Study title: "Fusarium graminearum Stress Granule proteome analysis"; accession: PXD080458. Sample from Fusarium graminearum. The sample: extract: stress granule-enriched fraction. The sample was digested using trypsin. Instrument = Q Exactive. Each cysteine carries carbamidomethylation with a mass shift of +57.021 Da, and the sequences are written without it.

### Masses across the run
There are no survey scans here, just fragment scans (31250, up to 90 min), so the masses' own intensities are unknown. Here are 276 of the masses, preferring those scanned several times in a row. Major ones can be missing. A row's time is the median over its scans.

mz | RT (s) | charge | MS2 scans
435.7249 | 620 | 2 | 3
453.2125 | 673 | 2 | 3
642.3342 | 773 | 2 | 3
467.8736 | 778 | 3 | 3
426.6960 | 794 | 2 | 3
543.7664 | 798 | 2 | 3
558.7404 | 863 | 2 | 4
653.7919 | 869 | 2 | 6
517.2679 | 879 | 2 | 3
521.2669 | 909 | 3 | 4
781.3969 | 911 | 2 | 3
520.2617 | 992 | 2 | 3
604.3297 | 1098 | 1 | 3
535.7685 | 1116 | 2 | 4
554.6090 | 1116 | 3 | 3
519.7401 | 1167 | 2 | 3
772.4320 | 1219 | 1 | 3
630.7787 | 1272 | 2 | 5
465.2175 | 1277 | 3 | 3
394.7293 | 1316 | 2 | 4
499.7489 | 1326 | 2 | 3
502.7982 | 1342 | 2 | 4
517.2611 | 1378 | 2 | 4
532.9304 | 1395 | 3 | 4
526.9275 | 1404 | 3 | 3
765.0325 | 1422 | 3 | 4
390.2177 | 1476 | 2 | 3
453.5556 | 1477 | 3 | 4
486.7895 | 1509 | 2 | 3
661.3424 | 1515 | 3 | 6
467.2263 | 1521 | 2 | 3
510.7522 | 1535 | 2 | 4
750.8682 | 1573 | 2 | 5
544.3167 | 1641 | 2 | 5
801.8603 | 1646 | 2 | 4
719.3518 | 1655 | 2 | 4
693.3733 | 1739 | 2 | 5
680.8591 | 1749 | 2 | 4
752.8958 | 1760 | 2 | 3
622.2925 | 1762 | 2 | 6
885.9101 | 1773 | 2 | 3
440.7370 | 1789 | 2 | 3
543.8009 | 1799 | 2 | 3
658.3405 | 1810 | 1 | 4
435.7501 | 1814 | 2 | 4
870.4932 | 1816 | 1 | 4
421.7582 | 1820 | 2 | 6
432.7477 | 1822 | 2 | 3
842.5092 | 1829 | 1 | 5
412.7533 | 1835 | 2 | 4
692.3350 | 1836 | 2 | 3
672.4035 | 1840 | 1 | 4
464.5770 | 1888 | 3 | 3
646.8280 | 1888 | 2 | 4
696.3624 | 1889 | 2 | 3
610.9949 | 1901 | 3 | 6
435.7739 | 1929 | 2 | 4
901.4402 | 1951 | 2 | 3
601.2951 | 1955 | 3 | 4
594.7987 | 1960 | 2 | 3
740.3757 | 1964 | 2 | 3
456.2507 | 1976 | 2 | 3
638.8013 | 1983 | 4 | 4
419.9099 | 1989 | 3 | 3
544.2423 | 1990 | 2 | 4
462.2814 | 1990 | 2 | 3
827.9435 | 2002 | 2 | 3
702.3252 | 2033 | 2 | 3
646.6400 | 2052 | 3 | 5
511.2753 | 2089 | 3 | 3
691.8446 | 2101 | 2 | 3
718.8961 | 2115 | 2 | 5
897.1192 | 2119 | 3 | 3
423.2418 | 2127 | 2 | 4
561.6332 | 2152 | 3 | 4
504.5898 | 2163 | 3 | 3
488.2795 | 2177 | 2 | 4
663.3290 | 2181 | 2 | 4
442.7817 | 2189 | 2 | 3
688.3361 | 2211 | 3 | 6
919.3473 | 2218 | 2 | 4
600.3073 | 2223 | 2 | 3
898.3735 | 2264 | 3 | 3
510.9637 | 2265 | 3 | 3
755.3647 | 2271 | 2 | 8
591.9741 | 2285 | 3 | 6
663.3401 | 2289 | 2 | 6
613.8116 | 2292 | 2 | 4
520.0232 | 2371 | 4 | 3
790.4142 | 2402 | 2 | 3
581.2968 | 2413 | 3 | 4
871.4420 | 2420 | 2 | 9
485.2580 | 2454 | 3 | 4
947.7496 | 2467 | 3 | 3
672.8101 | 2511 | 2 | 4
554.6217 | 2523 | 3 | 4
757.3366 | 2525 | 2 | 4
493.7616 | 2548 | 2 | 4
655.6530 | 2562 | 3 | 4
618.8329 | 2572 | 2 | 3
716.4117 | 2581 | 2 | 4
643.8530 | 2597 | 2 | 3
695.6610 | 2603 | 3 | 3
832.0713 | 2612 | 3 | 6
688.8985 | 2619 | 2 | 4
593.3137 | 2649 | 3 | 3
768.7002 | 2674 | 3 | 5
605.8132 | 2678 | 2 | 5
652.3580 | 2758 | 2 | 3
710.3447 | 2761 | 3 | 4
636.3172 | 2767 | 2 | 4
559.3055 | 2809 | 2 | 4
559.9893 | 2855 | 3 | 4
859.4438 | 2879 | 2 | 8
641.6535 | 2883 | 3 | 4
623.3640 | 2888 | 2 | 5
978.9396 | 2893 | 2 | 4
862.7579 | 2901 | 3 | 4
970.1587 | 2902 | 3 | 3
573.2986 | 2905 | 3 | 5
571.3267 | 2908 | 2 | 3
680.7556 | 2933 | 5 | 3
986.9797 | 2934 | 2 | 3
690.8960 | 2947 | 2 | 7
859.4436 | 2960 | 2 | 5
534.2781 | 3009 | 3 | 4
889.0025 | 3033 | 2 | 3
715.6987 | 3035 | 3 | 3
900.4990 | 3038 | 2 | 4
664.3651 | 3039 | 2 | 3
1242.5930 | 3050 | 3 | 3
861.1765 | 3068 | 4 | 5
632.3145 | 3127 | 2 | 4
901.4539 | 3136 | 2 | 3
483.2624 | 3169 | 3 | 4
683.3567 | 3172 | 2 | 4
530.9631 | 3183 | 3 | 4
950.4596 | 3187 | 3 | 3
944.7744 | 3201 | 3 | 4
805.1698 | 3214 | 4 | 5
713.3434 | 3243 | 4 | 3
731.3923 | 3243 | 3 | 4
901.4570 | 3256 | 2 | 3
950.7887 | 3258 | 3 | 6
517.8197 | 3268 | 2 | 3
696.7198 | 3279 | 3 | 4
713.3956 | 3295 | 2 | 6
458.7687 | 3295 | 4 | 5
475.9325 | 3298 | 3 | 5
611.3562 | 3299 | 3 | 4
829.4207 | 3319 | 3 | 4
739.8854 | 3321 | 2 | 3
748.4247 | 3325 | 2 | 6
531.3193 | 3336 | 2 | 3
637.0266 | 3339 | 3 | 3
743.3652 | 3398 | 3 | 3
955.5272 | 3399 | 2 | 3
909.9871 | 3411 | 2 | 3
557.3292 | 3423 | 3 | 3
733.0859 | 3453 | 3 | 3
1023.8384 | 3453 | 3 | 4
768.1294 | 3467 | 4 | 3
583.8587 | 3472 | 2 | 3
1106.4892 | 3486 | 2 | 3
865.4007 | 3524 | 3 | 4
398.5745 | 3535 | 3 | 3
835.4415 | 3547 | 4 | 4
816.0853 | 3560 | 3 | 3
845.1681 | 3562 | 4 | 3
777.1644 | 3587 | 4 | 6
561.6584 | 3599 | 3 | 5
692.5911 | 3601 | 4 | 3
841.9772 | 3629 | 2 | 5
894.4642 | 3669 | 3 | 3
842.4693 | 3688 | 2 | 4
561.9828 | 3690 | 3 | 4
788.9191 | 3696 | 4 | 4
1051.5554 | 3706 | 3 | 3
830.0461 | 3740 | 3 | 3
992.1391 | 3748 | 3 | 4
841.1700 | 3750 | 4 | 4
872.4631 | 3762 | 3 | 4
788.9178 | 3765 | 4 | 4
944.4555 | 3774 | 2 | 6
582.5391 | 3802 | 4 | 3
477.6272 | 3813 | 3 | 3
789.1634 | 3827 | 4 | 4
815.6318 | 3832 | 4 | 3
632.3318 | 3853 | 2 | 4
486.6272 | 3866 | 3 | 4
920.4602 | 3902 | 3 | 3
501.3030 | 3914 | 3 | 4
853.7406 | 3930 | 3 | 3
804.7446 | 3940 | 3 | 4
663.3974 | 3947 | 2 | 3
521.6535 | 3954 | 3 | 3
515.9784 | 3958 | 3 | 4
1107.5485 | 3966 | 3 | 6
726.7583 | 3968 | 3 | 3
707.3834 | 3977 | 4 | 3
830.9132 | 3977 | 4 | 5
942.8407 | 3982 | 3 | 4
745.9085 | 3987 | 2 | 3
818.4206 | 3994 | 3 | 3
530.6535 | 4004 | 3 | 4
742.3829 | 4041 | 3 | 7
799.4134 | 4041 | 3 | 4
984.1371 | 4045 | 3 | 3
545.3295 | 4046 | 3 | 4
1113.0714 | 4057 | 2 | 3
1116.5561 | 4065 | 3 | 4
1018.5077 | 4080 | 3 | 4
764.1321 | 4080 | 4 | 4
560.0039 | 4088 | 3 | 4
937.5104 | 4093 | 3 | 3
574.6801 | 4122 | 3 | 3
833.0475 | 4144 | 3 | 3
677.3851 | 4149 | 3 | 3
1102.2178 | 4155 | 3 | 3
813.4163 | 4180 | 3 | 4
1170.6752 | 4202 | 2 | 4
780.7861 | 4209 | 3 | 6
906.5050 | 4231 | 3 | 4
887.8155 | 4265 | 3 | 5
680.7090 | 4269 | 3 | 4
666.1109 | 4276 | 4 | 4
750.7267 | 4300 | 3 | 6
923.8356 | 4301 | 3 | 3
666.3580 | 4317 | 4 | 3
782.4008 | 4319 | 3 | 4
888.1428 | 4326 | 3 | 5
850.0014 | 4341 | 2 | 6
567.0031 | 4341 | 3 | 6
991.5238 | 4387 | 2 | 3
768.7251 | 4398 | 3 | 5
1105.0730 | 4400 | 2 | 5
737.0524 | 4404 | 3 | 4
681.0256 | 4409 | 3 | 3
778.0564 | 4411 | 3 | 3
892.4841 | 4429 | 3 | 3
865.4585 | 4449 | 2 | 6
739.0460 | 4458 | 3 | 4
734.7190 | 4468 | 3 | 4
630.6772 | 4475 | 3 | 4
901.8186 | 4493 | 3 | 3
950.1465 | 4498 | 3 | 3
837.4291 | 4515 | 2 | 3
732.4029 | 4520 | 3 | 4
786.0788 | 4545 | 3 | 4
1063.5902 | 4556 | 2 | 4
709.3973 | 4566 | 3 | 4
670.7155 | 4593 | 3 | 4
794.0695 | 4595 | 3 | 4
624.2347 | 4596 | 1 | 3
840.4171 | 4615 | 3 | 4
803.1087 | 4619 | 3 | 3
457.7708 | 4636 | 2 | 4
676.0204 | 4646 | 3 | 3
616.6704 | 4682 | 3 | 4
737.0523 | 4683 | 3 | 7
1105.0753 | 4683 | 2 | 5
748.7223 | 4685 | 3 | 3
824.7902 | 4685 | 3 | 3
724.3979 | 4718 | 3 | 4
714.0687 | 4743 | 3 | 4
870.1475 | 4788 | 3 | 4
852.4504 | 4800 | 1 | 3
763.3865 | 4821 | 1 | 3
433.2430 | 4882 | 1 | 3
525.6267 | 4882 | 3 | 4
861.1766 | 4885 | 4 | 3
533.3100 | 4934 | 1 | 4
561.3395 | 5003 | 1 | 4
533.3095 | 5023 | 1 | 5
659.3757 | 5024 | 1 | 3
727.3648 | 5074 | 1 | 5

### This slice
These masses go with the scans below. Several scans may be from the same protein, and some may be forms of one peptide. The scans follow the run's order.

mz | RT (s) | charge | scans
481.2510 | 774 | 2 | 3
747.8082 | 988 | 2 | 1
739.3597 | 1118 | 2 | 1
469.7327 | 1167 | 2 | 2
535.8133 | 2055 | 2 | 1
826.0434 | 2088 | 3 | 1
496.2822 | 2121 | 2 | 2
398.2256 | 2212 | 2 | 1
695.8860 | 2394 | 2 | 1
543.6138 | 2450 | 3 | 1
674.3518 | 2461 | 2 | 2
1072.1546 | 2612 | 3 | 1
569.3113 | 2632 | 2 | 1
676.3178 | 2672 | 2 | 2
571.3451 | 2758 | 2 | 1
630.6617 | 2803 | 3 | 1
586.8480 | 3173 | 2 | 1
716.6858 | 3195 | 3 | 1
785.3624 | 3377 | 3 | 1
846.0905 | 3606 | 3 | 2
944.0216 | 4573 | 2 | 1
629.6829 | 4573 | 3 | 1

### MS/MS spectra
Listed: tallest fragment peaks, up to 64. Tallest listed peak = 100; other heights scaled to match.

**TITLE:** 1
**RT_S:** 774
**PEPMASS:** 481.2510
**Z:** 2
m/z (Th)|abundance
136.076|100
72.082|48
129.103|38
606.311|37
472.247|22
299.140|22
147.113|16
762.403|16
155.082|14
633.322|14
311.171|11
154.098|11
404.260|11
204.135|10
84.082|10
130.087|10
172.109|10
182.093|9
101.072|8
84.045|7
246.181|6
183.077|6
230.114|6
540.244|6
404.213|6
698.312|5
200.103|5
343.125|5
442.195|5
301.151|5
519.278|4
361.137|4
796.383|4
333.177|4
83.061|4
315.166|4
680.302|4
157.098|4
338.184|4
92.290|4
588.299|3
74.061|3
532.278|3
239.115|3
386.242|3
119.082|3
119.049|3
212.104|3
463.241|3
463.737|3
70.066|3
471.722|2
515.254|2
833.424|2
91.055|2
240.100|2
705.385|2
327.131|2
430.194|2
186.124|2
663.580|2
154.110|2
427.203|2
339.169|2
Peptide candidates: {"QAGVSDGTVK": 0.99}
Peak identities: 72.082 -> imm. V, 74.061 -> imm. T, 84.045 -> imm. Q-NH3, 84.082 -> imm. K-NH3, 101.072 -> a1+, 129.103 -> y1-H2O+, 130.087 -> y1-NH3+, 147.113 -> y1+, 172.109 -> a2+, 182.093 -> b2-H2O+, 183.077 -> b2-NH3+, 200.103 -> b2+, 239.115 -> b3-H2O+, 240.100 -> b3-NH3+, 246.181 -> y2+, 315.166 -> internal-AGVS, 338.184 -> b4-H2O+, 339.169 -> b4-NH3+, 361.137 -> internal-SDGT, 386.242 -> y4-H2O+, 472.247 -> parent-H2O++, 519.278 -> y5+, 540.244 -> b6-H2O+, 588.299 -> y6-H2O+, 606.311 -> y6+, 698.312 -> b8-H2O+, 705.385 -> y7+, 762.403 -> y8+
Probable co-eluting peptide: YYTQAEGK, charge 2, m/z 480.23; its peaks: 204.135 -> y2+, 333.177 -> y3+, 404.213 -> y4+, 532.278 -> y5+, 633.322 -> y6+, 796.383 -> y7+

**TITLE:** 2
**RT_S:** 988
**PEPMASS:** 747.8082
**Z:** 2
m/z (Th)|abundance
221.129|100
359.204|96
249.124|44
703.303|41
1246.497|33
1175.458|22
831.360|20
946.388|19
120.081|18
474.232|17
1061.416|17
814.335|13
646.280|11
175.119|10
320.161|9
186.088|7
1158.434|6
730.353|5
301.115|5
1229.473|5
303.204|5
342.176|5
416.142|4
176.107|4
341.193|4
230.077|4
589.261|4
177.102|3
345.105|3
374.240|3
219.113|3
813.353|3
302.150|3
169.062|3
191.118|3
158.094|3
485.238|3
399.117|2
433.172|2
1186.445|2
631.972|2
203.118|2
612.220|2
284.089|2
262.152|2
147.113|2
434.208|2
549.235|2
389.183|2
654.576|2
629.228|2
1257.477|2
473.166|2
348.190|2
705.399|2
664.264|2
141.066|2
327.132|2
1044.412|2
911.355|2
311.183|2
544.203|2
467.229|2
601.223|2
Peptide candidates: {"TFANDDQGGDDPSR": 0.99}
Peak identities: 120.081 -> imm. F, 158.094 -> y1-NH3+, 175.119 -> y1+, 186.088 -> internal-AN, 191.118 -> internal-FA-CO, 219.113 -> internal-FA, 221.129 -> a2+, 230.077 -> internal-ND, 249.124 -> b2+, 262.152 -> y2+, 301.115 -> internal-AND, 302.150 -> b3-H2O+, 320.161 -> b3+, 341.193 -> y3-H2O+, 342.176 -> y3-NH3+, 345.105 -> internal-NDD, 359.204 -> y3+, 416.142 -> internal-ANDD, 434.208 -> b4+, 473.166 -> internal-NDDQ, 474.232 -> y4+, 549.235 -> b5+, 589.261 -> y5+, 646.280 -> y6+, 664.264 -> b6+, 703.303 -> y7+, 813.353 -> y8-H2O+, 814.335 -> y8-NH3+, 831.360 -> y8+, 946.388 -> y9+, 1061.416 -> y10+, 1158.434 -> y11-NH3+, 1175.458 -> y11+, 1229.473 -> y12-NH3+, 1246.497 -> y12+

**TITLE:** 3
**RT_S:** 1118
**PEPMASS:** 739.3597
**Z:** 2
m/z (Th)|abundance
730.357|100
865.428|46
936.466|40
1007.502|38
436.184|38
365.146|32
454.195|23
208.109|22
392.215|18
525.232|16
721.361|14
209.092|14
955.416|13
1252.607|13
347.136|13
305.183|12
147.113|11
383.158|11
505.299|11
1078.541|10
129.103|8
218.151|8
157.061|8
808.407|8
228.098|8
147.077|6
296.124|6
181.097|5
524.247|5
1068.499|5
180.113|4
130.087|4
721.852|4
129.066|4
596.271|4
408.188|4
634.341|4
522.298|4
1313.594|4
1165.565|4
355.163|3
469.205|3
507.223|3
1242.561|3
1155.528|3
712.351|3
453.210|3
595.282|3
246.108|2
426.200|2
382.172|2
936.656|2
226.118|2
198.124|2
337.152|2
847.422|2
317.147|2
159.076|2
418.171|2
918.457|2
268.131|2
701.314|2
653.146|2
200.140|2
Peptide candidates: {"QPSSAAAGSSELSSAK": 0.99}
Peak identities: 129.066 -> internal-AG, 129.103 -> y1-H2O+, 130.087 -> y1-NH3+, 147.113 -> y1+, 159.076 -> internal-SA, 198.124 -> a2+, 200.140 -> y2-H2O+, 208.109 -> b2-H2O+, 209.092 -> b2-NH3+, 218.151 -> y2+, 226.118 -> b2+, 228.098 -> internal-SSA-H2O, 246.108 -> internal-SSA, 296.124 -> b3-NH3+, 305.183 -> y3+, 317.147 -> internal-SSAA, 382.172 -> b4-H2O+, 383.158 -> b4-NH3+, 392.215 -> y4+, 453.210 -> b5-H2O+, 454.195 -> b5-NH3+, 505.299 -> y5+, 524.247 -> b6-H2O+, 525.232 -> b6-NH3+, 595.282 -> b7-H2O+, 596.271 -> b7-NH3+, 634.341 -> y6+, 730.357 -> parent-H2O++, 808.407 -> y8+, 847.422 -> y9-H2O+, 865.428 -> y9+, 918.457 -> y10-H2O+, 936.466 -> y10+, 955.416 -> b11-H2O+, 1007.502 -> y11+, 1068.499 -> b12-H2O+, 1078.541 -> y12+, 1155.528 -> b13-H2O+, 1165.565 -> y13+, 1242.561 -> b14-H2O+, 1252.607 -> y14+, 1313.594 -> b15-H2O+

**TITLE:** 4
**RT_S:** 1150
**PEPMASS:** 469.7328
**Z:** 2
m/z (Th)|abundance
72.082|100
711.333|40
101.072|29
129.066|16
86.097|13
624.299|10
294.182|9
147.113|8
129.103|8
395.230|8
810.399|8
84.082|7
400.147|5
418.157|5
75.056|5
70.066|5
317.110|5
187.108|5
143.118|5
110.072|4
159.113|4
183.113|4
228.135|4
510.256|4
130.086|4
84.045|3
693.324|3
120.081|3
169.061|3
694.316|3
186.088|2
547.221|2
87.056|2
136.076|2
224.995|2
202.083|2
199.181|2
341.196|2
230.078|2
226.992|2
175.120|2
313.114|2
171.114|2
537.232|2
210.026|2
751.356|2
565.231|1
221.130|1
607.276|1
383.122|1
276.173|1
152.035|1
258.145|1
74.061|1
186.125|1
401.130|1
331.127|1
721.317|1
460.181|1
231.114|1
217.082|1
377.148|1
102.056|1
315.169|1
Peptide candidates: {"GAVSNDTFK": 0.99}
Peak identities: 72.082 -> imm. V, 74.061 -> imm. T, 84.082 -> imm. K-NH3, 87.056 -> imm. N, 101.072 -> a2+, 120.081 -> imm. F, 129.066 -> b2+, 129.103 -> y1-H2O+, 130.086 -> y1-NH3+, 143.118 -> internal-AV-CO, 147.113 -> y1+, 159.113 -> internal-VS-CO, 171.114 -> internal-AV, 187.108 -> internal-VS, 202.083 -> internal-SN, 217.082 -> internal-DT, 228.135 -> b3+, 230.078 -> internal-ND, 258.145 -> internal-AVS, 276.173 -> y2-H2O+, 294.182 -> y2+, 313.114 -> internal-NDT-H2O, 315.169 -> b4+, 317.110 -> internal-SND, 331.127 -> internal-NDT, 395.230 -> y3+, 418.157 -> internal-SNDT, 510.256 -> y4+, 607.276 -> y5-NH3+, 624.299 -> y5+, 693.324 -> y6-H2O+, 711.333 -> y6+, 810.399 -> y7+

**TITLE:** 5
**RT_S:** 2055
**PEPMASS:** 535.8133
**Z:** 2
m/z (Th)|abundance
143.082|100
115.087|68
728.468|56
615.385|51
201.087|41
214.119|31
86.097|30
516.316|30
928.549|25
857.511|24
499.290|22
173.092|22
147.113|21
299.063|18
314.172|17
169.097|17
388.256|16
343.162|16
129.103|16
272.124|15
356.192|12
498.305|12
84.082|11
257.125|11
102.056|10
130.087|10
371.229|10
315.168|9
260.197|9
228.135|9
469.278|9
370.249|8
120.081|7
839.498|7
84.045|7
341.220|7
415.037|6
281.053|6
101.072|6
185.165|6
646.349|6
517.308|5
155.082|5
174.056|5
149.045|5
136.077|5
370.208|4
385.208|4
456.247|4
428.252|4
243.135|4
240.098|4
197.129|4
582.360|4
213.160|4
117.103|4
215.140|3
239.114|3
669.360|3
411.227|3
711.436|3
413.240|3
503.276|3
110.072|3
Peptide candidates: {"AAAELVQQLK": 0.99}
Peak identities: 84.045 -> imm. E-H2O, 84.082 -> imm. K-NH3, 86.097 -> imm. L/I, 101.072 -> imm. Q, 102.056 -> imm. E, 115.087 -> a2+, 129.103 -> y1-H2O+, 130.087 -> y1-NH3+, 143.082 -> b2+, 147.113 -> y1+, 173.092 -> internal-AE-CO, 185.165 -> internal-LV-CO, 201.087 -> internal-AE, 213.160 -> internal-LV, 214.119 -> b3+, 215.140 -> internal-EL-CO, 228.135 -> internal-VQ, 243.135 -> internal-EL, 257.125 -> internal-QQ, 260.197 -> y2+, 272.124 -> internal-AAE, 314.172 -> internal-AEL, 315.168 -> a4+, 341.220 -> internal-LVQ, 343.162 -> b4+, 356.192 -> internal-VQQ, 370.208 -> internal-QQL, 370.249 -> y3-H2O+, 371.229 -> y3-NH3+, 385.208 -> internal-AAEL, 388.256 -> y3+, 413.240 -> internal-AELV, 428.252 -> a5+, 456.247 -> b5+, 469.278 -> internal-LVQQ, 498.305 -> y4-H2O+, 499.290 -> y4-NH3+, 516.316 -> y4+, 615.385 -> y5+, 711.436 -> y6-NH3+, 728.468 -> y6+, 839.498 -> y7-H2O+, 857.511 -> y7+, 928.549 -> y8+

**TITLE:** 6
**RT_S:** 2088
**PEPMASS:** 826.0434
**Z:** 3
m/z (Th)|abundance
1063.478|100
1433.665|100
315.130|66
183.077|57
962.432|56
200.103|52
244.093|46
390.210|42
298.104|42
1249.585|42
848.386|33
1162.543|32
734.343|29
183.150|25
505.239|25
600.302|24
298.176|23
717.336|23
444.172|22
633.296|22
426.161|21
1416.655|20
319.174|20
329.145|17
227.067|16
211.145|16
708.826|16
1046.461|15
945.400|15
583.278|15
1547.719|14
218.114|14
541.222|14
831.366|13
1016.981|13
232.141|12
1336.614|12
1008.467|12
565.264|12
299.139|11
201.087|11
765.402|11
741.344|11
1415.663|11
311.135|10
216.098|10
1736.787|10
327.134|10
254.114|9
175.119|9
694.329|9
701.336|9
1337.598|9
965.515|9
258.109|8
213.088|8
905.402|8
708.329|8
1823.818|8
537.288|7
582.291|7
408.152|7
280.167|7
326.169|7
Peptide candidates: {"(ac)-SAQDPLSSTNPSSVTNNTQDASGR": 0.99}
Peak identities: 175.119 -> y1+, 183.077 -> b2-H2O+, 183.150 -> internal-PL-CO, 200.103 -> internal-AQ, 201.087 -> b2+, 211.145 -> internal-PL, 213.088 -> internal-DP, 216.098 -> internal-TN, 232.141 -> y2+, 244.093 -> internal-QD, 280.167 -> internal-PLS-H2O, 298.176 -> internal-PLS, 311.135 -> b3-H2O+, 315.130 -> internal-AQD, 319.174 -> y3+, 326.169 -> internal-DPL, 329.145 -> b3+, 390.210 -> y4+, 426.161 -> b4-H2O+, 444.172 -> b4+, 505.239 -> y5+, 541.222 -> b5+, 600.302 -> internal-PLSSTN, 633.296 -> y6+, 708.329 -> y14-H2O++, 708.826 -> y14-NH3++, 717.336 -> y14++, 734.343 -> y7+, 741.344 -> b7+, 831.366 -> y8-NH3+, 848.386 -> y8+, 945.400 -> y9-NH3+, 962.432 -> y9+, 1008.467 -> y20-NH3++, 1016.981 -> y20++, 1046.461 -> y10-NH3+, 1063.478 -> y10+, 1162.543 -> y11+, 1249.585 -> y12+, 1336.614 -> y13+, 1415.663 -> y14-H2O+, 1433.665 -> y14+, 1547.719 -> y15+

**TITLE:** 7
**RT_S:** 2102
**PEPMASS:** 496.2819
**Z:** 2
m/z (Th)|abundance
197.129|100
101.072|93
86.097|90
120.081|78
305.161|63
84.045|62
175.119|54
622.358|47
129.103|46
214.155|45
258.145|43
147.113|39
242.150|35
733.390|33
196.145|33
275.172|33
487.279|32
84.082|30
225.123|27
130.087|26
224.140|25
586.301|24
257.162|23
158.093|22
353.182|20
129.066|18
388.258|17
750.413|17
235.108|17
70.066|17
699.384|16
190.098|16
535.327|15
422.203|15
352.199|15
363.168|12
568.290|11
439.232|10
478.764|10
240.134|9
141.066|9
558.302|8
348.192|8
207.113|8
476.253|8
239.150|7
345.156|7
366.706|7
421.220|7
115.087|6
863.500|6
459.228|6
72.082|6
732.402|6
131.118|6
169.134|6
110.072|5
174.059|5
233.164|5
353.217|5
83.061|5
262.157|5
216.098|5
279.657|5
Peptide candidates: {"QLQSFLQK": 0.99}
Peak identities: 84.045 -> imm. Q-NH3, 84.082 -> imm. K-NH3, 86.097 -> imm. L/I, 101.072 -> a1+, 120.081 -> imm. F, 129.103 -> y1-H2O+, 130.087 -> y1-NH3+, 147.113 -> y1+, 207.113 -> internal-SF-CO, 214.155 -> a2+, 216.098 -> internal-QS, 224.140 -> b2-H2O+, 225.123 -> b2-NH3+, 235.108 -> internal-SF, 242.150 -> b2+, 257.162 -> y2-H2O+, 258.145 -> y2-NH3+, 275.172 -> y2+, 345.156 -> internal-QSF-H2O, 348.192 -> internal-SFL, 352.199 -> b3-H2O+, 353.182 -> b3-NH3+, 363.168 -> internal-QSF, 366.706 -> y6-H2O++, 388.258 -> y3+, 439.232 -> b4-H2O+, 476.253 -> internal-LQSF, 487.279 -> parent-H2O++, 535.327 -> y4+, 586.301 -> b5-H2O+, 622.358 -> y5+, 699.384 -> b6-H2O+, 732.402 -> y6-H2O+, 733.390 -> y6-NH3+, 750.413 -> y6+, 863.500 -> y7+

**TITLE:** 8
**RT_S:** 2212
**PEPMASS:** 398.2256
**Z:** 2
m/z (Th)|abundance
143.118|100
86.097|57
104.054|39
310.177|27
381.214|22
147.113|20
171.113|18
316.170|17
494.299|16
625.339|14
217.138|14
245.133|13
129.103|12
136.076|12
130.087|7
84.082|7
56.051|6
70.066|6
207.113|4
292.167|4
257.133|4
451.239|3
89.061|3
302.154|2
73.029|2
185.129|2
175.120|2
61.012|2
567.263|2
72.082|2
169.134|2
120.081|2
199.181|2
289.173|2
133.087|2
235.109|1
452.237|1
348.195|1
Peptide candidates: {"GLMLAYK": 0.99}
Peak identities: 84.082 -> imm. K-NH3, 86.097 -> imm. L/I, 104.054 -> imm. M, 129.103 -> y1-H2O+, 130.087 -> y1-NH3+, 136.076 -> imm. Y, 143.118 -> a2+, 147.113 -> y1+, 171.113 -> b2+, 185.129 -> internal-LA, 207.113 -> internal-AY-CO, 217.138 -> internal-LM-CO, 235.109 -> internal-AY, 245.133 -> internal-LM, 292.167 -> y2-H2O+, 302.154 -> b3+, 310.177 -> y2+, 316.170 -> internal-MLA, 348.195 -> internal-LAY, 381.214 -> y3+, 494.299 -> y4+, 625.339 -> y5+

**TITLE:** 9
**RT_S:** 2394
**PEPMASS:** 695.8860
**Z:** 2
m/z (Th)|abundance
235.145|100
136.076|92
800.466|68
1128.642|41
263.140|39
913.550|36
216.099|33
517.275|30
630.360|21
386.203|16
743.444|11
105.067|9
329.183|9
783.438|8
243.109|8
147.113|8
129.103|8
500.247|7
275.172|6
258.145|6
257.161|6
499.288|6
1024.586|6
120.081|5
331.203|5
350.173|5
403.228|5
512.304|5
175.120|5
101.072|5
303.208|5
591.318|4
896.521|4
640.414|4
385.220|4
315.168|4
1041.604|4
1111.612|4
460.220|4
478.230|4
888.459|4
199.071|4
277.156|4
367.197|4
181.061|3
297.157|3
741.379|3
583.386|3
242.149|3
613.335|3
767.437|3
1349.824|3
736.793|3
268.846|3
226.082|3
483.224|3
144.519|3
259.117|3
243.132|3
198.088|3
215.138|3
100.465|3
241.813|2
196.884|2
Peptide candidates: {"YVSQLGLLNQQK": 0.99}
Peak identities: 101.072 -> imm. Q, 129.103 -> y1-H2O+, 136.076 -> imm. Y, 147.113 -> y1+, 198.088 -> internal-SQ-H2O, 216.099 -> internal-SQ, 235.145 -> a2+, 242.149 -> internal-QL, 243.109 -> internal-NQ, 257.161 -> y2-H2O+, 258.145 -> y2-NH3+, 263.140 -> b2+, 275.172 -> y2+, 297.157 -> internal-VSQ-H2O, 315.168 -> internal-VSQ, 329.183 -> internal-SQL, 350.173 -> b3+, 385.220 -> y3-H2O+, 386.203 -> y3-NH3+, 403.228 -> y3+, 460.220 -> b4-H2O+, 478.230 -> b4+, 500.247 -> y4-NH3+, 517.275 -> y4+, 591.318 -> b5+, 613.335 -> y5-NH3+, 630.360 -> y5+, 743.444 -> y6+, 783.438 -> y7-NH3+, 800.466 -> y7+, 896.521 -> y8-NH3+, 913.550 -> y8+, 1024.586 -> y9-NH3+, 1041.604 -> y9+, 1111.612 -> y10-NH3+, 1128.642 -> y10+

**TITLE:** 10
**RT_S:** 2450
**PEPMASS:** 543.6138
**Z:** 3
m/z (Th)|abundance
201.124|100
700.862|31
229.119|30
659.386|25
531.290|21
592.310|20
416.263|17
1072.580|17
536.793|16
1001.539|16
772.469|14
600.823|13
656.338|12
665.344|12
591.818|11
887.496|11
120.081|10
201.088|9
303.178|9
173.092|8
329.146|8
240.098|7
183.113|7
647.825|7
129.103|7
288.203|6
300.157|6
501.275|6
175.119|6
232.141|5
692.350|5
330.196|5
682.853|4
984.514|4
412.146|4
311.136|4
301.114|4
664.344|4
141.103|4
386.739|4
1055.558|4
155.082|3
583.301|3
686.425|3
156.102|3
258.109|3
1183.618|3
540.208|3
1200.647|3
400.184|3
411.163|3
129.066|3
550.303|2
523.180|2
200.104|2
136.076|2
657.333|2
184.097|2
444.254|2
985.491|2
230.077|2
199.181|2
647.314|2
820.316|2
Peptide candidates: {"DLAEQANDIKDLAGR": 0.99}
Peak identities: 129.066 -> internal-AG, 173.092 -> internal-AE-CO, 175.119 -> y1+, 200.104 -> internal-QA, 201.088 -> internal-AE, 201.124 -> a2+, 229.119 -> b2+, 230.077 -> internal-ND, 232.141 -> y2+, 240.098 -> internal-EQ-H2O, 258.109 -> internal-EQ, 300.157 -> b3+, 301.114 -> internal-AND, 303.178 -> y3+, 311.136 -> internal-AEQ-H2O, 329.146 -> internal-AEQ, 330.196 -> y6++, 386.739 -> y7++, 400.184 -> internal-AEQA, 416.263 -> y4+, 444.254 -> y8++, 501.275 -> y9++, 531.290 -> y5+, 536.793 -> y10++, 591.818 -> y11-H2O++, 592.310 -> y11-NH3++, 600.823 -> y11++, 656.338 -> y12-H2O++, 659.386 -> y6+, 665.344 -> y12++, 692.350 -> y13-NH3++, 700.862 -> y13++, 772.469 -> y7+, 887.496 -> y8+, 984.514 -> y9-NH3+, 1001.539 -> y9+, 1055.558 -> y10-NH3+, 1072.580 -> y10+, 1183.618 -> y11-NH3+, 1200.647 -> y11+

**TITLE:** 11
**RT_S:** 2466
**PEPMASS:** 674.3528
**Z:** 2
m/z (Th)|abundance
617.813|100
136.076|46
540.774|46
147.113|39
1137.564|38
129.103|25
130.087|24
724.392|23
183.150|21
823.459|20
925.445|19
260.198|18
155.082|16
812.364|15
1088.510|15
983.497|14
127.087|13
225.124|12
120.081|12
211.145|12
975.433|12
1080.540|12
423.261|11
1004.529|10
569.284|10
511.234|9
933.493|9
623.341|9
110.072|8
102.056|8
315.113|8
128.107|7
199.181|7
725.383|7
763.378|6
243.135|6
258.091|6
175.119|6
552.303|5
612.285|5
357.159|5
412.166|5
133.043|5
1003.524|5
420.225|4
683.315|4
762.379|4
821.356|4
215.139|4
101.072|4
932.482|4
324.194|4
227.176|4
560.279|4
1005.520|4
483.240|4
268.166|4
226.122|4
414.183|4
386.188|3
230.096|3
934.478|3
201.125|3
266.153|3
Peptide candidates: {"LPGPCVTAEYIK": 0.99}
Peak identities: 102.056 -> imm. E, 127.087 -> internal-PG-CO, 129.103 -> y1-H2O+, 130.087 -> y1-NH3+, 133.043 -> imm. C(cam), 136.076 -> imm. Y, 147.113 -> y1+, 155.082 -> internal-PG, 183.150 -> a2+, 201.125 -> internal-VT, 211.145 -> b2+, 230.096 -> internal-PC-CO, 258.091 -> internal-PC, 260.198 -> y2+, 268.166 -> b3+, 315.113 -> internal-GPC, 357.159 -> internal-PCV, 412.166 -> internal-PGPC, 414.183 -> internal-GPCV, 423.261 -> y3+, 483.240 -> y8-H2O++, 511.234 -> internal-PGPCV, 540.774 -> y9++, 552.303 -> y4+, 560.279 -> y10-H2O++, 569.284 -> y10++, 612.285 -> internal-PGPCVT, 617.813 -> y11++, 623.341 -> y5+, 724.392 -> y6+, 823.459 -> y7+, 925.445 -> b9+, 983.497 -> y8+, 1080.540 -> y9+, 1088.510 -> b10+, 1137.564 -> y10+

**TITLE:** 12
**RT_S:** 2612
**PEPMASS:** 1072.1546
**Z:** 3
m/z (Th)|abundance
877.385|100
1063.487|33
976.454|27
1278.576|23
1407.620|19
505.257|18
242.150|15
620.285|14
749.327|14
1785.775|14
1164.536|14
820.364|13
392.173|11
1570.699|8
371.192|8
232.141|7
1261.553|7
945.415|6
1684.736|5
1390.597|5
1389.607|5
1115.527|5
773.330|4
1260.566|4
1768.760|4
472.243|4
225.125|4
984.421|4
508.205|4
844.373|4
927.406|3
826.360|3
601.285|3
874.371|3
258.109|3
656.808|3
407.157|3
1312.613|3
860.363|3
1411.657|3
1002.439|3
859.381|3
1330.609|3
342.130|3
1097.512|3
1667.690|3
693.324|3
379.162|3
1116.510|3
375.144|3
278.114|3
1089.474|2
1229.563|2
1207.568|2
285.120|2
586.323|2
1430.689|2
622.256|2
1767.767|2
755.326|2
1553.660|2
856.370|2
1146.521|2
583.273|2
Peptide candidates: {"LQETEGDATGLNTVTNYENTSVGAEDLCGR": 0.99}
Peak identities: 225.125 -> b2-NH3+, 232.141 -> y2+, 242.150 -> b2+, 258.109 -> internal-QE, 278.114 -> internal-NY, 371.192 -> b3+, 375.144 -> y3-NH3+, 379.162 -> internal-TNY, 392.173 -> y3+, 407.157 -> internal-NYE, 472.243 -> b4+, 505.257 -> y4+, 508.205 -> internal-TNYE, 583.273 -> b5-H2O+, 601.285 -> b5+, 620.285 -> y5+, 749.327 -> y6+, 755.326 -> b7-H2O+, 773.330 -> b7+, 820.364 -> y7+, 826.360 -> b8-H2O+, 844.373 -> b8+, 859.381 -> y8-H2O+, 860.363 -> y8-NH3+, 877.385 -> y8+, 927.406 -> b9-H2O+, 945.415 -> b9+, 976.454 -> y9+, 984.421 -> b10-H2O+, 1002.439 -> b10+, 1063.487 -> y10+, 1097.512 -> b11-H2O+, 1115.527 -> b11+, 1146.521 -> y11-H2O+, 1164.536 -> y11+, 1229.563 -> b12+, 1260.566 -> y12-H2O+, 1261.553 -> y12-NH3+, 1278.576 -> y12+, 1312.613 -> b13-H2O+, 1330.609 -> b13+, 1389.607 -> y13-H2O+, 1390.597 -> y13-NH3+, 1407.620 -> y13+, 1553.660 -> y14-NH3+, 1570.699 -> y14+, 1667.690 -> y15-NH3+, 1684.736 -> y15+, 1767.767 -> y16-H2O+, 1768.760 -> y16-NH3+, 1785.775 -> y16+

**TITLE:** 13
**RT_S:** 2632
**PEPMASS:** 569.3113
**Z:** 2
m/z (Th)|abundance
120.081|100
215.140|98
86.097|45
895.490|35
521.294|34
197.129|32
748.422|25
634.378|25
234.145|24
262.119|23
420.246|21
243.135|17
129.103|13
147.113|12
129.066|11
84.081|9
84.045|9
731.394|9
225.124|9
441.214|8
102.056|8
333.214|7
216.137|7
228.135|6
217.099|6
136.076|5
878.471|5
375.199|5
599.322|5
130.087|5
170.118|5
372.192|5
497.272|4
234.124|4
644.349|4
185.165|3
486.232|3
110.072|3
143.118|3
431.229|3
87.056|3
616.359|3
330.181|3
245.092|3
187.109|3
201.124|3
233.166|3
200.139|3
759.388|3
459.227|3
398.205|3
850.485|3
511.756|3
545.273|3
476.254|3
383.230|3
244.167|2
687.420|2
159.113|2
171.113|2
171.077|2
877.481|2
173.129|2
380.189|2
Peptide candidates: {"EIFNLTSVSK": 0.99}
Peak identities: 84.045 -> imm. E-H2O, 84.081 -> imm. K-NH3, 86.097 -> imm. L/I, 87.056 -> imm. N, 102.056 -> a1+, 120.081 -> imm. F, 129.103 -> y1-H2O+, 130.087 -> y1-NH3+, 147.113 -> y1+, 159.113 -> internal-SV-CO, 187.109 -> internal-SV, 200.139 -> internal-NL-CO, 215.140 -> a2+, 216.137 -> y2-H2O+, 225.124 -> b2-H2O+, 228.135 -> internal-NL, 234.124 -> internal-FN-CO, 234.145 -> y2+, 243.135 -> b2+, 262.119 -> internal-FN, 333.214 -> y3+, 372.192 -> b3-H2O+, 420.246 -> y4+, 476.254 -> internal-FNLT, 486.232 -> b4-H2O+, 521.294 -> y5+, 599.322 -> b5-H2O+, 634.378 -> y6+, 731.394 -> y7-NH3+, 748.422 -> y7+, 877.481 -> y8-H2O+, 878.471 -> y8-NH3+, 895.490 -> y8+

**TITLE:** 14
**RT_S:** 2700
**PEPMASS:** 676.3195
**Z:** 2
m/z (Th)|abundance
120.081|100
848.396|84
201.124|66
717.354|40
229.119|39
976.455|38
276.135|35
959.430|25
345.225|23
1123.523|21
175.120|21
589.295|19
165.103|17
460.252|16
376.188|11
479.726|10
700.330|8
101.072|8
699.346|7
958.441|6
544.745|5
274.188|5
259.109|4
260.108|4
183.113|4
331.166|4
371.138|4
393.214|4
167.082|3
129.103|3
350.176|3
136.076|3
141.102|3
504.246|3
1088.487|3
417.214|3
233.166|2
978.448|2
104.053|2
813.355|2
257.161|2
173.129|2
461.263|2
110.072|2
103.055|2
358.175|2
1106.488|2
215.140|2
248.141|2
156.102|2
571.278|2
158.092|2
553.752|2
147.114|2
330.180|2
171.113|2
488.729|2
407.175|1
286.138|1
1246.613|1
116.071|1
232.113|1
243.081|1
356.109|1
Peptide candidates: {"DLFQMQEDAVR": 0.99}
Peak identities: 101.072 -> imm. Q, 104.053 -> imm. M, 120.081 -> imm. F, 158.092 -> y1-NH3+, 171.113 -> internal-AV, 175.120 -> y1+, 201.124 -> a2+, 229.119 -> b2+, 232.113 -> internal-QM-CO, 248.141 -> internal-FQ-CO, 257.161 -> y2-NH3+, 260.108 -> internal-QM, 274.188 -> y2+, 276.135 -> internal-FQ, 286.138 -> internal-DAV, 345.225 -> y3+, 350.176 -> y6-H2O++, 358.175 -> b3-H2O+, 376.188 -> b3+, 407.175 -> internal-FQM, 460.252 -> y4+, 479.726 -> y8-H2O++, 488.729 -> y8++, 504.246 -> b4+, 553.752 -> y9-NH3++, 589.295 -> y5+, 699.346 -> y6-H2O+, 700.330 -> y6-NH3+, 717.354 -> y6+, 848.396 -> y7+, 958.441 -> y8-H2O+, 959.430 -> y8-NH3+, 976.455 -> y8+, 1106.488 -> y9-NH3+, 1123.523 -> y9+

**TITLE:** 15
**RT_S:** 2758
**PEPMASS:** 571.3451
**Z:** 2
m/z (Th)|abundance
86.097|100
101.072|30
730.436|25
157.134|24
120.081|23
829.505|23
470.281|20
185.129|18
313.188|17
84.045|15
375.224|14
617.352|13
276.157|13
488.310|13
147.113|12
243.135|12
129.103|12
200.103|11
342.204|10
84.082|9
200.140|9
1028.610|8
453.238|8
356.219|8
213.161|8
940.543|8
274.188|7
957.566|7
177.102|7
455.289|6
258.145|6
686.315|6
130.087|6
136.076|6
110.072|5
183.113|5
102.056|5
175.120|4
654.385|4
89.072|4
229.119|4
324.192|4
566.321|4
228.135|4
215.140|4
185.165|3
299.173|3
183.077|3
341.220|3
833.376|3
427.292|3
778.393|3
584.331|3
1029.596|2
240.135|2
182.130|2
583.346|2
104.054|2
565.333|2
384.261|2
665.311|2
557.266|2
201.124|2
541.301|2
Peptide candidates: {"IAQVLEIVEK": 0.99}
Peak identities: 84.045 -> imm. E-H2O, 84.082 -> imm. K-NH3, 86.097 -> imm. L/I, 101.072 -> imm. Q, 102.056 -> imm. E, 129.103 -> y1-H2O+, 130.087 -> y1-NH3+, 147.113 -> y1+, 157.134 -> a2+, 185.129 -> b2+, 185.165 -> internal-VL-CO, 200.103 -> internal-AQ, 200.140 -> internal-QV-CO, 201.124 -> internal-VE-CO, 213.161 -> internal-VL, 215.140 -> internal-LE-CO, 228.135 -> internal-QV, 229.119 -> internal-VE, 243.135 -> internal-LE, 258.145 -> y2-H2O+, 276.157 -> y2+, 299.173 -> internal-AQV, 313.188 -> b3+, 324.192 -> internal-VLE-H2O, 341.220 -> internal-QVL, 342.204 -> internal-VLE, 356.219 -> internal-LEI, 375.224 -> y3+, 455.289 -> internal-VLEI, 470.281 -> y8-H2O++, 488.310 -> y4+, 617.352 -> y5+, 654.385 -> b6+, 730.436 -> y6+, 829.505 -> y7+, 940.543 -> y8-NH3+, 957.566 -> y8+, 1028.610 -> y9+

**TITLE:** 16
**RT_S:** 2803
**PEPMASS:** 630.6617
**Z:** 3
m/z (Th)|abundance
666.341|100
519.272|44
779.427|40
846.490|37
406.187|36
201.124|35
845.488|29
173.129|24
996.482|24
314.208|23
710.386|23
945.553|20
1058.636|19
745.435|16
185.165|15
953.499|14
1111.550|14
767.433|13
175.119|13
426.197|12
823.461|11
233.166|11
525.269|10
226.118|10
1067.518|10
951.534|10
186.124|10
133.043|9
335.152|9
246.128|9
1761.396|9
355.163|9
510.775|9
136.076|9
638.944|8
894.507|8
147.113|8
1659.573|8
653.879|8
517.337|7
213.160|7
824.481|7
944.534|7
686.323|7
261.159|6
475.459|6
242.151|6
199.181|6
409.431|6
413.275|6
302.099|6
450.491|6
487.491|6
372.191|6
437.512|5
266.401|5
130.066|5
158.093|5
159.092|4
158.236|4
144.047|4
Peptide candidates: {"GKPQEAVIAGCIFIACR": 0.99}
Peak identities: 133.043 -> imm. C(cam), 158.093 -> y1-NH3+, 175.119 -> y1+, 185.165 -> internal-VI-CO, 186.124 -> b2+, 213.160 -> internal-VI, 226.118 -> internal-PQ, 233.166 -> internal-IF-CO, 242.151 -> internal-IAG, 261.159 -> internal-IF, 335.152 -> y2+, 355.163 -> internal-PQE, 406.187 -> y3+, 426.197 -> internal-PQEA, 519.272 -> y4+, 525.269 -> internal-PQEAV, 666.341 -> y5+, 710.386 -> b7+, 779.427 -> y6+, 823.461 -> b8+, 894.507 -> b9+, 951.534 -> b10+, 996.482 -> y8+, 1067.518 -> y9+, 1111.550 -> b11+

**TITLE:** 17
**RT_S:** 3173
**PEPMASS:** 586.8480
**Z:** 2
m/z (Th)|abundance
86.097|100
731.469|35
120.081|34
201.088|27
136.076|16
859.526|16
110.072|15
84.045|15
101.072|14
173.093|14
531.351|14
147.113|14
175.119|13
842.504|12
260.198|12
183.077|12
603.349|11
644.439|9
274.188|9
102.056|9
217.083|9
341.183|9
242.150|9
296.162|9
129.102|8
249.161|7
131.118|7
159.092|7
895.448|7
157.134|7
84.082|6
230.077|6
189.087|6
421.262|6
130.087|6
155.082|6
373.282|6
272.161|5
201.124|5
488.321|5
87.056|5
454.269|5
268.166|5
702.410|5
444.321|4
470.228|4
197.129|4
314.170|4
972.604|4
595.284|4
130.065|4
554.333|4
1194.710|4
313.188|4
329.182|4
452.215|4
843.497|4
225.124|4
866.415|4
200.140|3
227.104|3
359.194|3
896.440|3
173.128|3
Peptide candidates: {"EALQSLSAILK": 0.99}
Peak identities: 84.045 -> imm. E-H2O, 84.082 -> imm. K-NH3, 86.097 -> imm. L/I, 101.072 -> imm. Q, 102.056 -> a1+, 129.102 -> y1-H2O+, 130.087 -> y1-NH3+, 147.113 -> y1+, 173.093 -> a2+, 173.128 -> internal-SL-CO, 183.077 -> b2-H2O+, 201.088 -> b2+, 201.124 -> internal-SL, 242.150 -> internal-LQ, 260.198 -> y2+, 272.161 -> internal-LSA, 296.162 -> b3-H2O+, 313.188 -> internal-ALQ, 314.170 -> b3+, 329.182 -> internal-LQS, 359.194 -> internal-SLSA, 373.282 -> y3+, 421.262 -> y8-H2O++, 444.321 -> y4+, 531.351 -> y5+, 644.439 -> y6+, 731.469 -> y7+, 842.504 -> y8-NH3+, 859.526 -> y8+, 972.604 -> y9+

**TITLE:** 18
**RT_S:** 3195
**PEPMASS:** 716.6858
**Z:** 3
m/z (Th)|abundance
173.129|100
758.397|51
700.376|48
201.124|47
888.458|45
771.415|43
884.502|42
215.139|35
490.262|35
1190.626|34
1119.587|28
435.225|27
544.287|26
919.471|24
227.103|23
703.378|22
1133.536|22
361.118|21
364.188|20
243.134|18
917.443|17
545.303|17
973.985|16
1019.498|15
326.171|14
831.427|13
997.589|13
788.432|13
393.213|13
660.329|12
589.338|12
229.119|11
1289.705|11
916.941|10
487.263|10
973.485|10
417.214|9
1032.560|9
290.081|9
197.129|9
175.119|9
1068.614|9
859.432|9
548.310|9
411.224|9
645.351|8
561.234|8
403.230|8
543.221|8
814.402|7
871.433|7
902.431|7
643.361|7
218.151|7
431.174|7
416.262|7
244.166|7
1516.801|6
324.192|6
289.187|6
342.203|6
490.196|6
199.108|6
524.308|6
Peptide candidates: {"EIVSLCEAINMGQNVSNAAK": 0.99}
Peak identities: 201.124 -> y2-NH3+, 215.139 -> a2+, 218.151 -> y2+, 243.134 -> b2+, 289.187 -> y3+, 324.192 -> b3-H2O+, 342.203 -> b3+, 361.118 -> internal-CEA, 403.230 -> y4+, 411.224 -> b4-H2O+, 431.174 -> internal-NMGQ, 490.196 -> internal-SLCE, 490.262 -> y5+, 524.308 -> b5-H2O+, 589.338 -> y6+, 703.378 -> y7+, 814.402 -> y8-NH3+, 831.427 -> y8+, 871.433 -> y9-NH3+, 888.458 -> y9+, 902.431 -> b8+, 1019.498 -> y10+, 1133.536 -> y11+

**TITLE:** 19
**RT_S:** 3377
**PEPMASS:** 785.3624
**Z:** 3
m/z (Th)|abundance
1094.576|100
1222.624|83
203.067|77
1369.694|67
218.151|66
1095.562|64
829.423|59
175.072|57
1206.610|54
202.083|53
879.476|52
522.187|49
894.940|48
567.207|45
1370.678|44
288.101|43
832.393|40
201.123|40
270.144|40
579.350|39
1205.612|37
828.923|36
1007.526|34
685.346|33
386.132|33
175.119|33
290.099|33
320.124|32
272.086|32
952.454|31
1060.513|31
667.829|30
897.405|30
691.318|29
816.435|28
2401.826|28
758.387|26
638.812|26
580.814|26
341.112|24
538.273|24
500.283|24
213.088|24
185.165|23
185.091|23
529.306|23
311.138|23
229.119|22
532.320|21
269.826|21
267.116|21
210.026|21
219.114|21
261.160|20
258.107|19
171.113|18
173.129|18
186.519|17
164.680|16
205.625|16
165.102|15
Peptide candidates: {"SDSNYMSSLFQSQYHTFLAK": 0.99}
Peak identities: 175.072 -> a2+, 201.123 -> y2-NH3+, 203.067 -> b2+, 218.151 -> y2+, 272.086 -> b3-H2O+, 290.099 -> b3+, 386.132 -> b4-H2O+, 567.207 -> b5+, 579.350 -> y5+, 685.346 -> y11++, 828.923 -> y14++, 829.423 -> y14++ isotope, 879.476 -> y7+, 1007.526 -> y8+, 1094.576 -> y9+, 1205.612 -> y10-NH3+, 1206.610 -> y10-NH3+ isotope, 1222.624 -> y10+, 1369.694 -> y11+

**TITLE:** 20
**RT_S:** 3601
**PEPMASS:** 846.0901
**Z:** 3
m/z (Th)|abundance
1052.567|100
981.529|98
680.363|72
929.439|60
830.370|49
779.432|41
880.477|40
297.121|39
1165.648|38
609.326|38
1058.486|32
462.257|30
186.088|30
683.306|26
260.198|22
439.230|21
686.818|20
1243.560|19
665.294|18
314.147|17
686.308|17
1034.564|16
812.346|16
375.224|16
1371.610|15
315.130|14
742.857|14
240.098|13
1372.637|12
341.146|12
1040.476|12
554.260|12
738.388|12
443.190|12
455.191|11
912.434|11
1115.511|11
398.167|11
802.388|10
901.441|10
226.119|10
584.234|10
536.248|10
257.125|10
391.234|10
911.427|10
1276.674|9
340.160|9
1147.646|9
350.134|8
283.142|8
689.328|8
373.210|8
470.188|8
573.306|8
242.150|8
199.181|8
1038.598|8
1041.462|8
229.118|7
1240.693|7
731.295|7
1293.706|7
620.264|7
Peptide candidates: {"VGGPQDEFVEGQQLATTVAFSDLK": 0.99}
Peak identities: 186.088 -> internal-GQ, 226.119 -> internal-PQ, 229.118 -> internal-VE, 242.150 -> internal-QL, 257.125 -> internal-QQ, 260.198 -> y2+, 283.142 -> internal-GPQ, 297.121 -> internal-EGQ-H2O, 314.147 -> internal-GQQ, 315.130 -> internal-EGQ, 340.160 -> internal-GGPQ, 341.146 -> internal-PQD, 350.134 -> internal-FSD, 373.210 -> internal-ATTV, 375.224 -> y3+, 398.167 -> internal-GPQD, 439.230 -> b5+, 443.190 -> internal-EGQQ, 462.257 -> y4+, 470.188 -> internal-PQDE, 536.248 -> b6-H2O+, 554.260 -> b6+, 609.326 -> y5+, 665.294 -> b7-H2O+, 680.363 -> y6+, 683.306 -> b7+, 779.432 -> y7+, 830.370 -> b8+, 880.477 -> y8+, 901.441 -> a9+, 911.427 -> b9-H2O+, 929.439 -> b9+, 981.529 -> y9+, 1034.564 -> y10-H2O+, 1040.476 -> b10-H2O+, 1041.462 -> b10-NH3+, 1052.567 -> y10+, 1058.486 -> b10+, 1115.511 -> b11+, 1147.646 -> y11-H2O+, 1165.648 -> y11+, 1243.560 -> b12+, 1276.674 -> y12-NH3+, 1293.706 -> y12+, 1371.610 -> b13+

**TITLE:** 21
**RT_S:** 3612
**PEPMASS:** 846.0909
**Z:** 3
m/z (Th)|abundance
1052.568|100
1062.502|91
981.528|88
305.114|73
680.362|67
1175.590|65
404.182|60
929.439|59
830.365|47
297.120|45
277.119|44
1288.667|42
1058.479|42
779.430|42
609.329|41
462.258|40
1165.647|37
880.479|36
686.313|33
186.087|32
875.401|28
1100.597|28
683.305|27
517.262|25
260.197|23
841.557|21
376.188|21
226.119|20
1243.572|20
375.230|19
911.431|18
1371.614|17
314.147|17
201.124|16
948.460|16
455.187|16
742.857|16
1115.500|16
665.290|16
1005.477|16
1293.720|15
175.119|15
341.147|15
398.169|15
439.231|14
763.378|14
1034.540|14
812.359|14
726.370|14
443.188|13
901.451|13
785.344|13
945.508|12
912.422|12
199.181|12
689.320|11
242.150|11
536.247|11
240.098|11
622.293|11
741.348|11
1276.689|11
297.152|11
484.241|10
The same precursor as scan 20 and at about the same time. Shared peaks include that scan's y5+, y6+, y7+, y8+, y9+, y10+, y11+ and y12+.
Peptide candidates: {"VGGPQDEFVEGQQLATTVAFSDLK": 0.99}
Peak identities: 186.087 -> internal-GQ, 201.124 -> internal-TV, 226.119 -> internal-PQ, 242.150 -> internal-QL, 260.197 -> y2+, 277.119 -> internal-EF, 314.147 -> internal-GQQ, 341.147 -> internal-PQD, 375.230 -> y3+, 376.188 -> internal-EFV, 398.169 -> internal-GPQD, 439.231 -> b5+, 443.188 -> internal-EGQQ, 462.258 -> y4+, 536.247 -> b6-H2O+, 609.329 -> y5+, 665.290 -> b7-H2O+, 680.362 -> y6+, 683.305 -> b7+, 779.430 -> y7+, 812.359 -> b8-H2O+, 830.365 -> b8+, 880.479 -> y8+, 911.431 -> b9-H2O+, 912.422 -> b9-NH3+, 929.439 -> b9+, 981.528 -> y9+, 1052.568 -> y10+, 1058.479 -> b10+, 1115.500 -> b11+, 1165.647 -> y11+, 1243.572 -> b12+, 1276.689 -> y12-NH3+, 1293.720 -> y12+, 1371.614 -> b13+

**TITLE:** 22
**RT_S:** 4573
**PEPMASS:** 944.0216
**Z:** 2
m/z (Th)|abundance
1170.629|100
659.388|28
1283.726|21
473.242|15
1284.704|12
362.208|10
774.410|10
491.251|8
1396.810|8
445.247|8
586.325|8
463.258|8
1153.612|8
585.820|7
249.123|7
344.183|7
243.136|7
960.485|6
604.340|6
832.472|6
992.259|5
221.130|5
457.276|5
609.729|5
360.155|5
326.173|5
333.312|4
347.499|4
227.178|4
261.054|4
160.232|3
Peptide candidates: {"LETFLLPLWDGINLSR": 0.99}
Peak identities: 221.130 -> internal-TF-CO, 227.178 -> internal-LL, 243.136 -> b2+, 249.123 -> internal-TF, 326.173 -> b3-H2O+, 344.183 -> b3+, 362.208 -> internal-TFL, 463.258 -> a4+, 473.242 -> b4-H2O+, 491.251 -> b4+, 585.820 -> y10++, 586.325 -> b5-H2O+, 604.340 -> b5+, 659.388 -> y6+, 774.410 -> y7+, 960.485 -> y8+, 1153.612 -> y10-NH3+, 1170.629 -> y10+, 1283.726 -> y11+, 1396.810 -> y12+

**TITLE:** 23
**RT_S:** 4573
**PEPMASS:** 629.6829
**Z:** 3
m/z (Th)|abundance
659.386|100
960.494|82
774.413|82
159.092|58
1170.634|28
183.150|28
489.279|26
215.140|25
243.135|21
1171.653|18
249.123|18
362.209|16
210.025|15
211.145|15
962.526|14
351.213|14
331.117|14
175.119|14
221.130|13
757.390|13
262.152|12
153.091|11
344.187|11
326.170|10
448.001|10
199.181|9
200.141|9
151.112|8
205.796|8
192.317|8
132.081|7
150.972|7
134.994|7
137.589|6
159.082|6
Same neutral mass as scan 22, at another charge and at about the same time. Recurring here: that scan's b2+, b3+, y6+, y7+, y8+ and y10+.
Peptide candidates: {"LETFLLPLWDGINLSR": 0.99}
Peak identities: 159.092 -> imm. W, 175.119 -> y1+, 183.150 -> internal-LP-CO, 211.145 -> internal-LP, 215.140 -> a2+, 221.130 -> internal-TF-CO, 243.135 -> b2+, 249.123 -> internal-TF, 262.152 -> y2+, 326.170 -> b3-H2O+, 344.187 -> b3+, 362.209 -> internal-TFL, 489.279 -> y4+, 659.386 -> y6+, 757.390 -> y7-NH3+, 774.413 -> y7+, 960.494 -> y8+, 1170.634 -> y10+

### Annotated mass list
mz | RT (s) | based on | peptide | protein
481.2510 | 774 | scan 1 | QAGVSDGTVK | Transcription initiation factor IIB (A0A2H3G4R2)
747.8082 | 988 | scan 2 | TFANDDQGGDDPSR | Transcription initiation factor IIB (A0A2H3G4R2)
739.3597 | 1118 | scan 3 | QPSSAAAGSSELSSAK | adenine phosphoribosyltransferase (A0A2H3HC00)
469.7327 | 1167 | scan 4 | GAVSNDTFK | Uncharacterized protein (A0A2H3FUZ4)
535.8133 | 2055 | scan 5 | AAAELVQQLK | adenine phosphoribosyltransferase (A0A2H3HC00)
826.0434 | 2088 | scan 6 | (ac)-SAQDPLSSTNPSSVTNNTQDASGR | adenine phosphoribosyltransferase (A0A2H3HC00)
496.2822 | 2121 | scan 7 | QLQSFLQK | Transcription initiation factor IIB (A0A2H3G4R2)
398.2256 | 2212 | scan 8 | GLMLAYK | Transcription initiation factor IIB (A0A2H3G4R2)
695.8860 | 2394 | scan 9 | YVSQLGLLNQQK | Transcription initiation factor IIB (A0A2H3G4R2)
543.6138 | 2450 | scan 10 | DLAEQANDIKDLAGR | Transcription initiation factor IIB (A0A2H3G4R2)
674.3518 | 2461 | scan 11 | LPGPCVTAEYIK | adenine phosphoribosyltransferase (A0A2H3HC00)
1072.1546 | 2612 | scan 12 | LQETEGDATGLNTVTNYENTSVGAEDLCGR | Transcription initiation factor IIB (A0A2H3G4R2)
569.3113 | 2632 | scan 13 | EIFNLTSVSK | Transcription initiation factor IIB (A0A2H3G4R2)
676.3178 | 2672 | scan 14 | DLFQMQEDAVR | adenine phosphoribosyltransferase (A0A2H3HC00)
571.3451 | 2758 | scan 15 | IAQVLEIVEK | Uncharacterized protein (A0A4U9F2V4)
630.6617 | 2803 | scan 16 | GKPQEAVIAGCIFIACR | Transcription initiation factor IIB (A0A2H3G4R2)
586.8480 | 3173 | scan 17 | EALQSLSAILK | Uncharacterized protein (A0A4U9F2V4)
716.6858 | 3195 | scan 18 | EIVSLCEAINMGQNVSNAAK | Transcription initiation factor IIB (A0A2H3G4R2)
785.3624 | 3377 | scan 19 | SDSNYMSSLFQSQYHTFLAK | Uncharacterized protein (A0A9N8WWZ4)
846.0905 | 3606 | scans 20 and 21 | VGGPQDEFVEGQQLATTVAFSDLK | Transcription initiation factor IIB (A0A2H3G4R2)
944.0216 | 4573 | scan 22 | LETFLLPLWDGINLSR | Uncharacterized protein (A0A9N8WWZ4)
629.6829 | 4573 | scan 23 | LETFLLPLWDGINLSR | Uncharacterized protein (A0A9N8WWZ4)

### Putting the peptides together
- Scans 1, 2, 7, 8, 9, 10, 12, 13, 16, 18, 20 and 21: 11 peptides of Transcription initiation factor IIB (FUG_LOCUS145449, A0A2H3G4R2, Gibberella zeae). These scans cover residues 63-100, 120-146, 160-176, 186-195, 204-253, 260-274 and 303-312 of its 348 residues.
- Scans 3, 5, 6, 11 and 14: 5 peptides of adenine phosphoribosyltransferase (MDCFG202_LOCUS496301, A0A2H3HC00, Gibberella zeae). These scans cover residues 2-41, 127-138, 143-153 and 173-182 of its 215 residues.
- Scans 15 and 17: 2 peptides of Uncharacterized protein (FUG_LOCUS562253, A0A4U9F2V4, Gibberella zeae). These scans cover residues 15-25 and 89-98 of its 298 residues.
- Scans 19, 22 and 23: 2 peptides of Uncharacterized protein (MDCFG202_LOCUS434365, A0A9N8WWZ4, Gibberella zeae). These scans cover residues 708-727 and 887-902 of its 905 residues.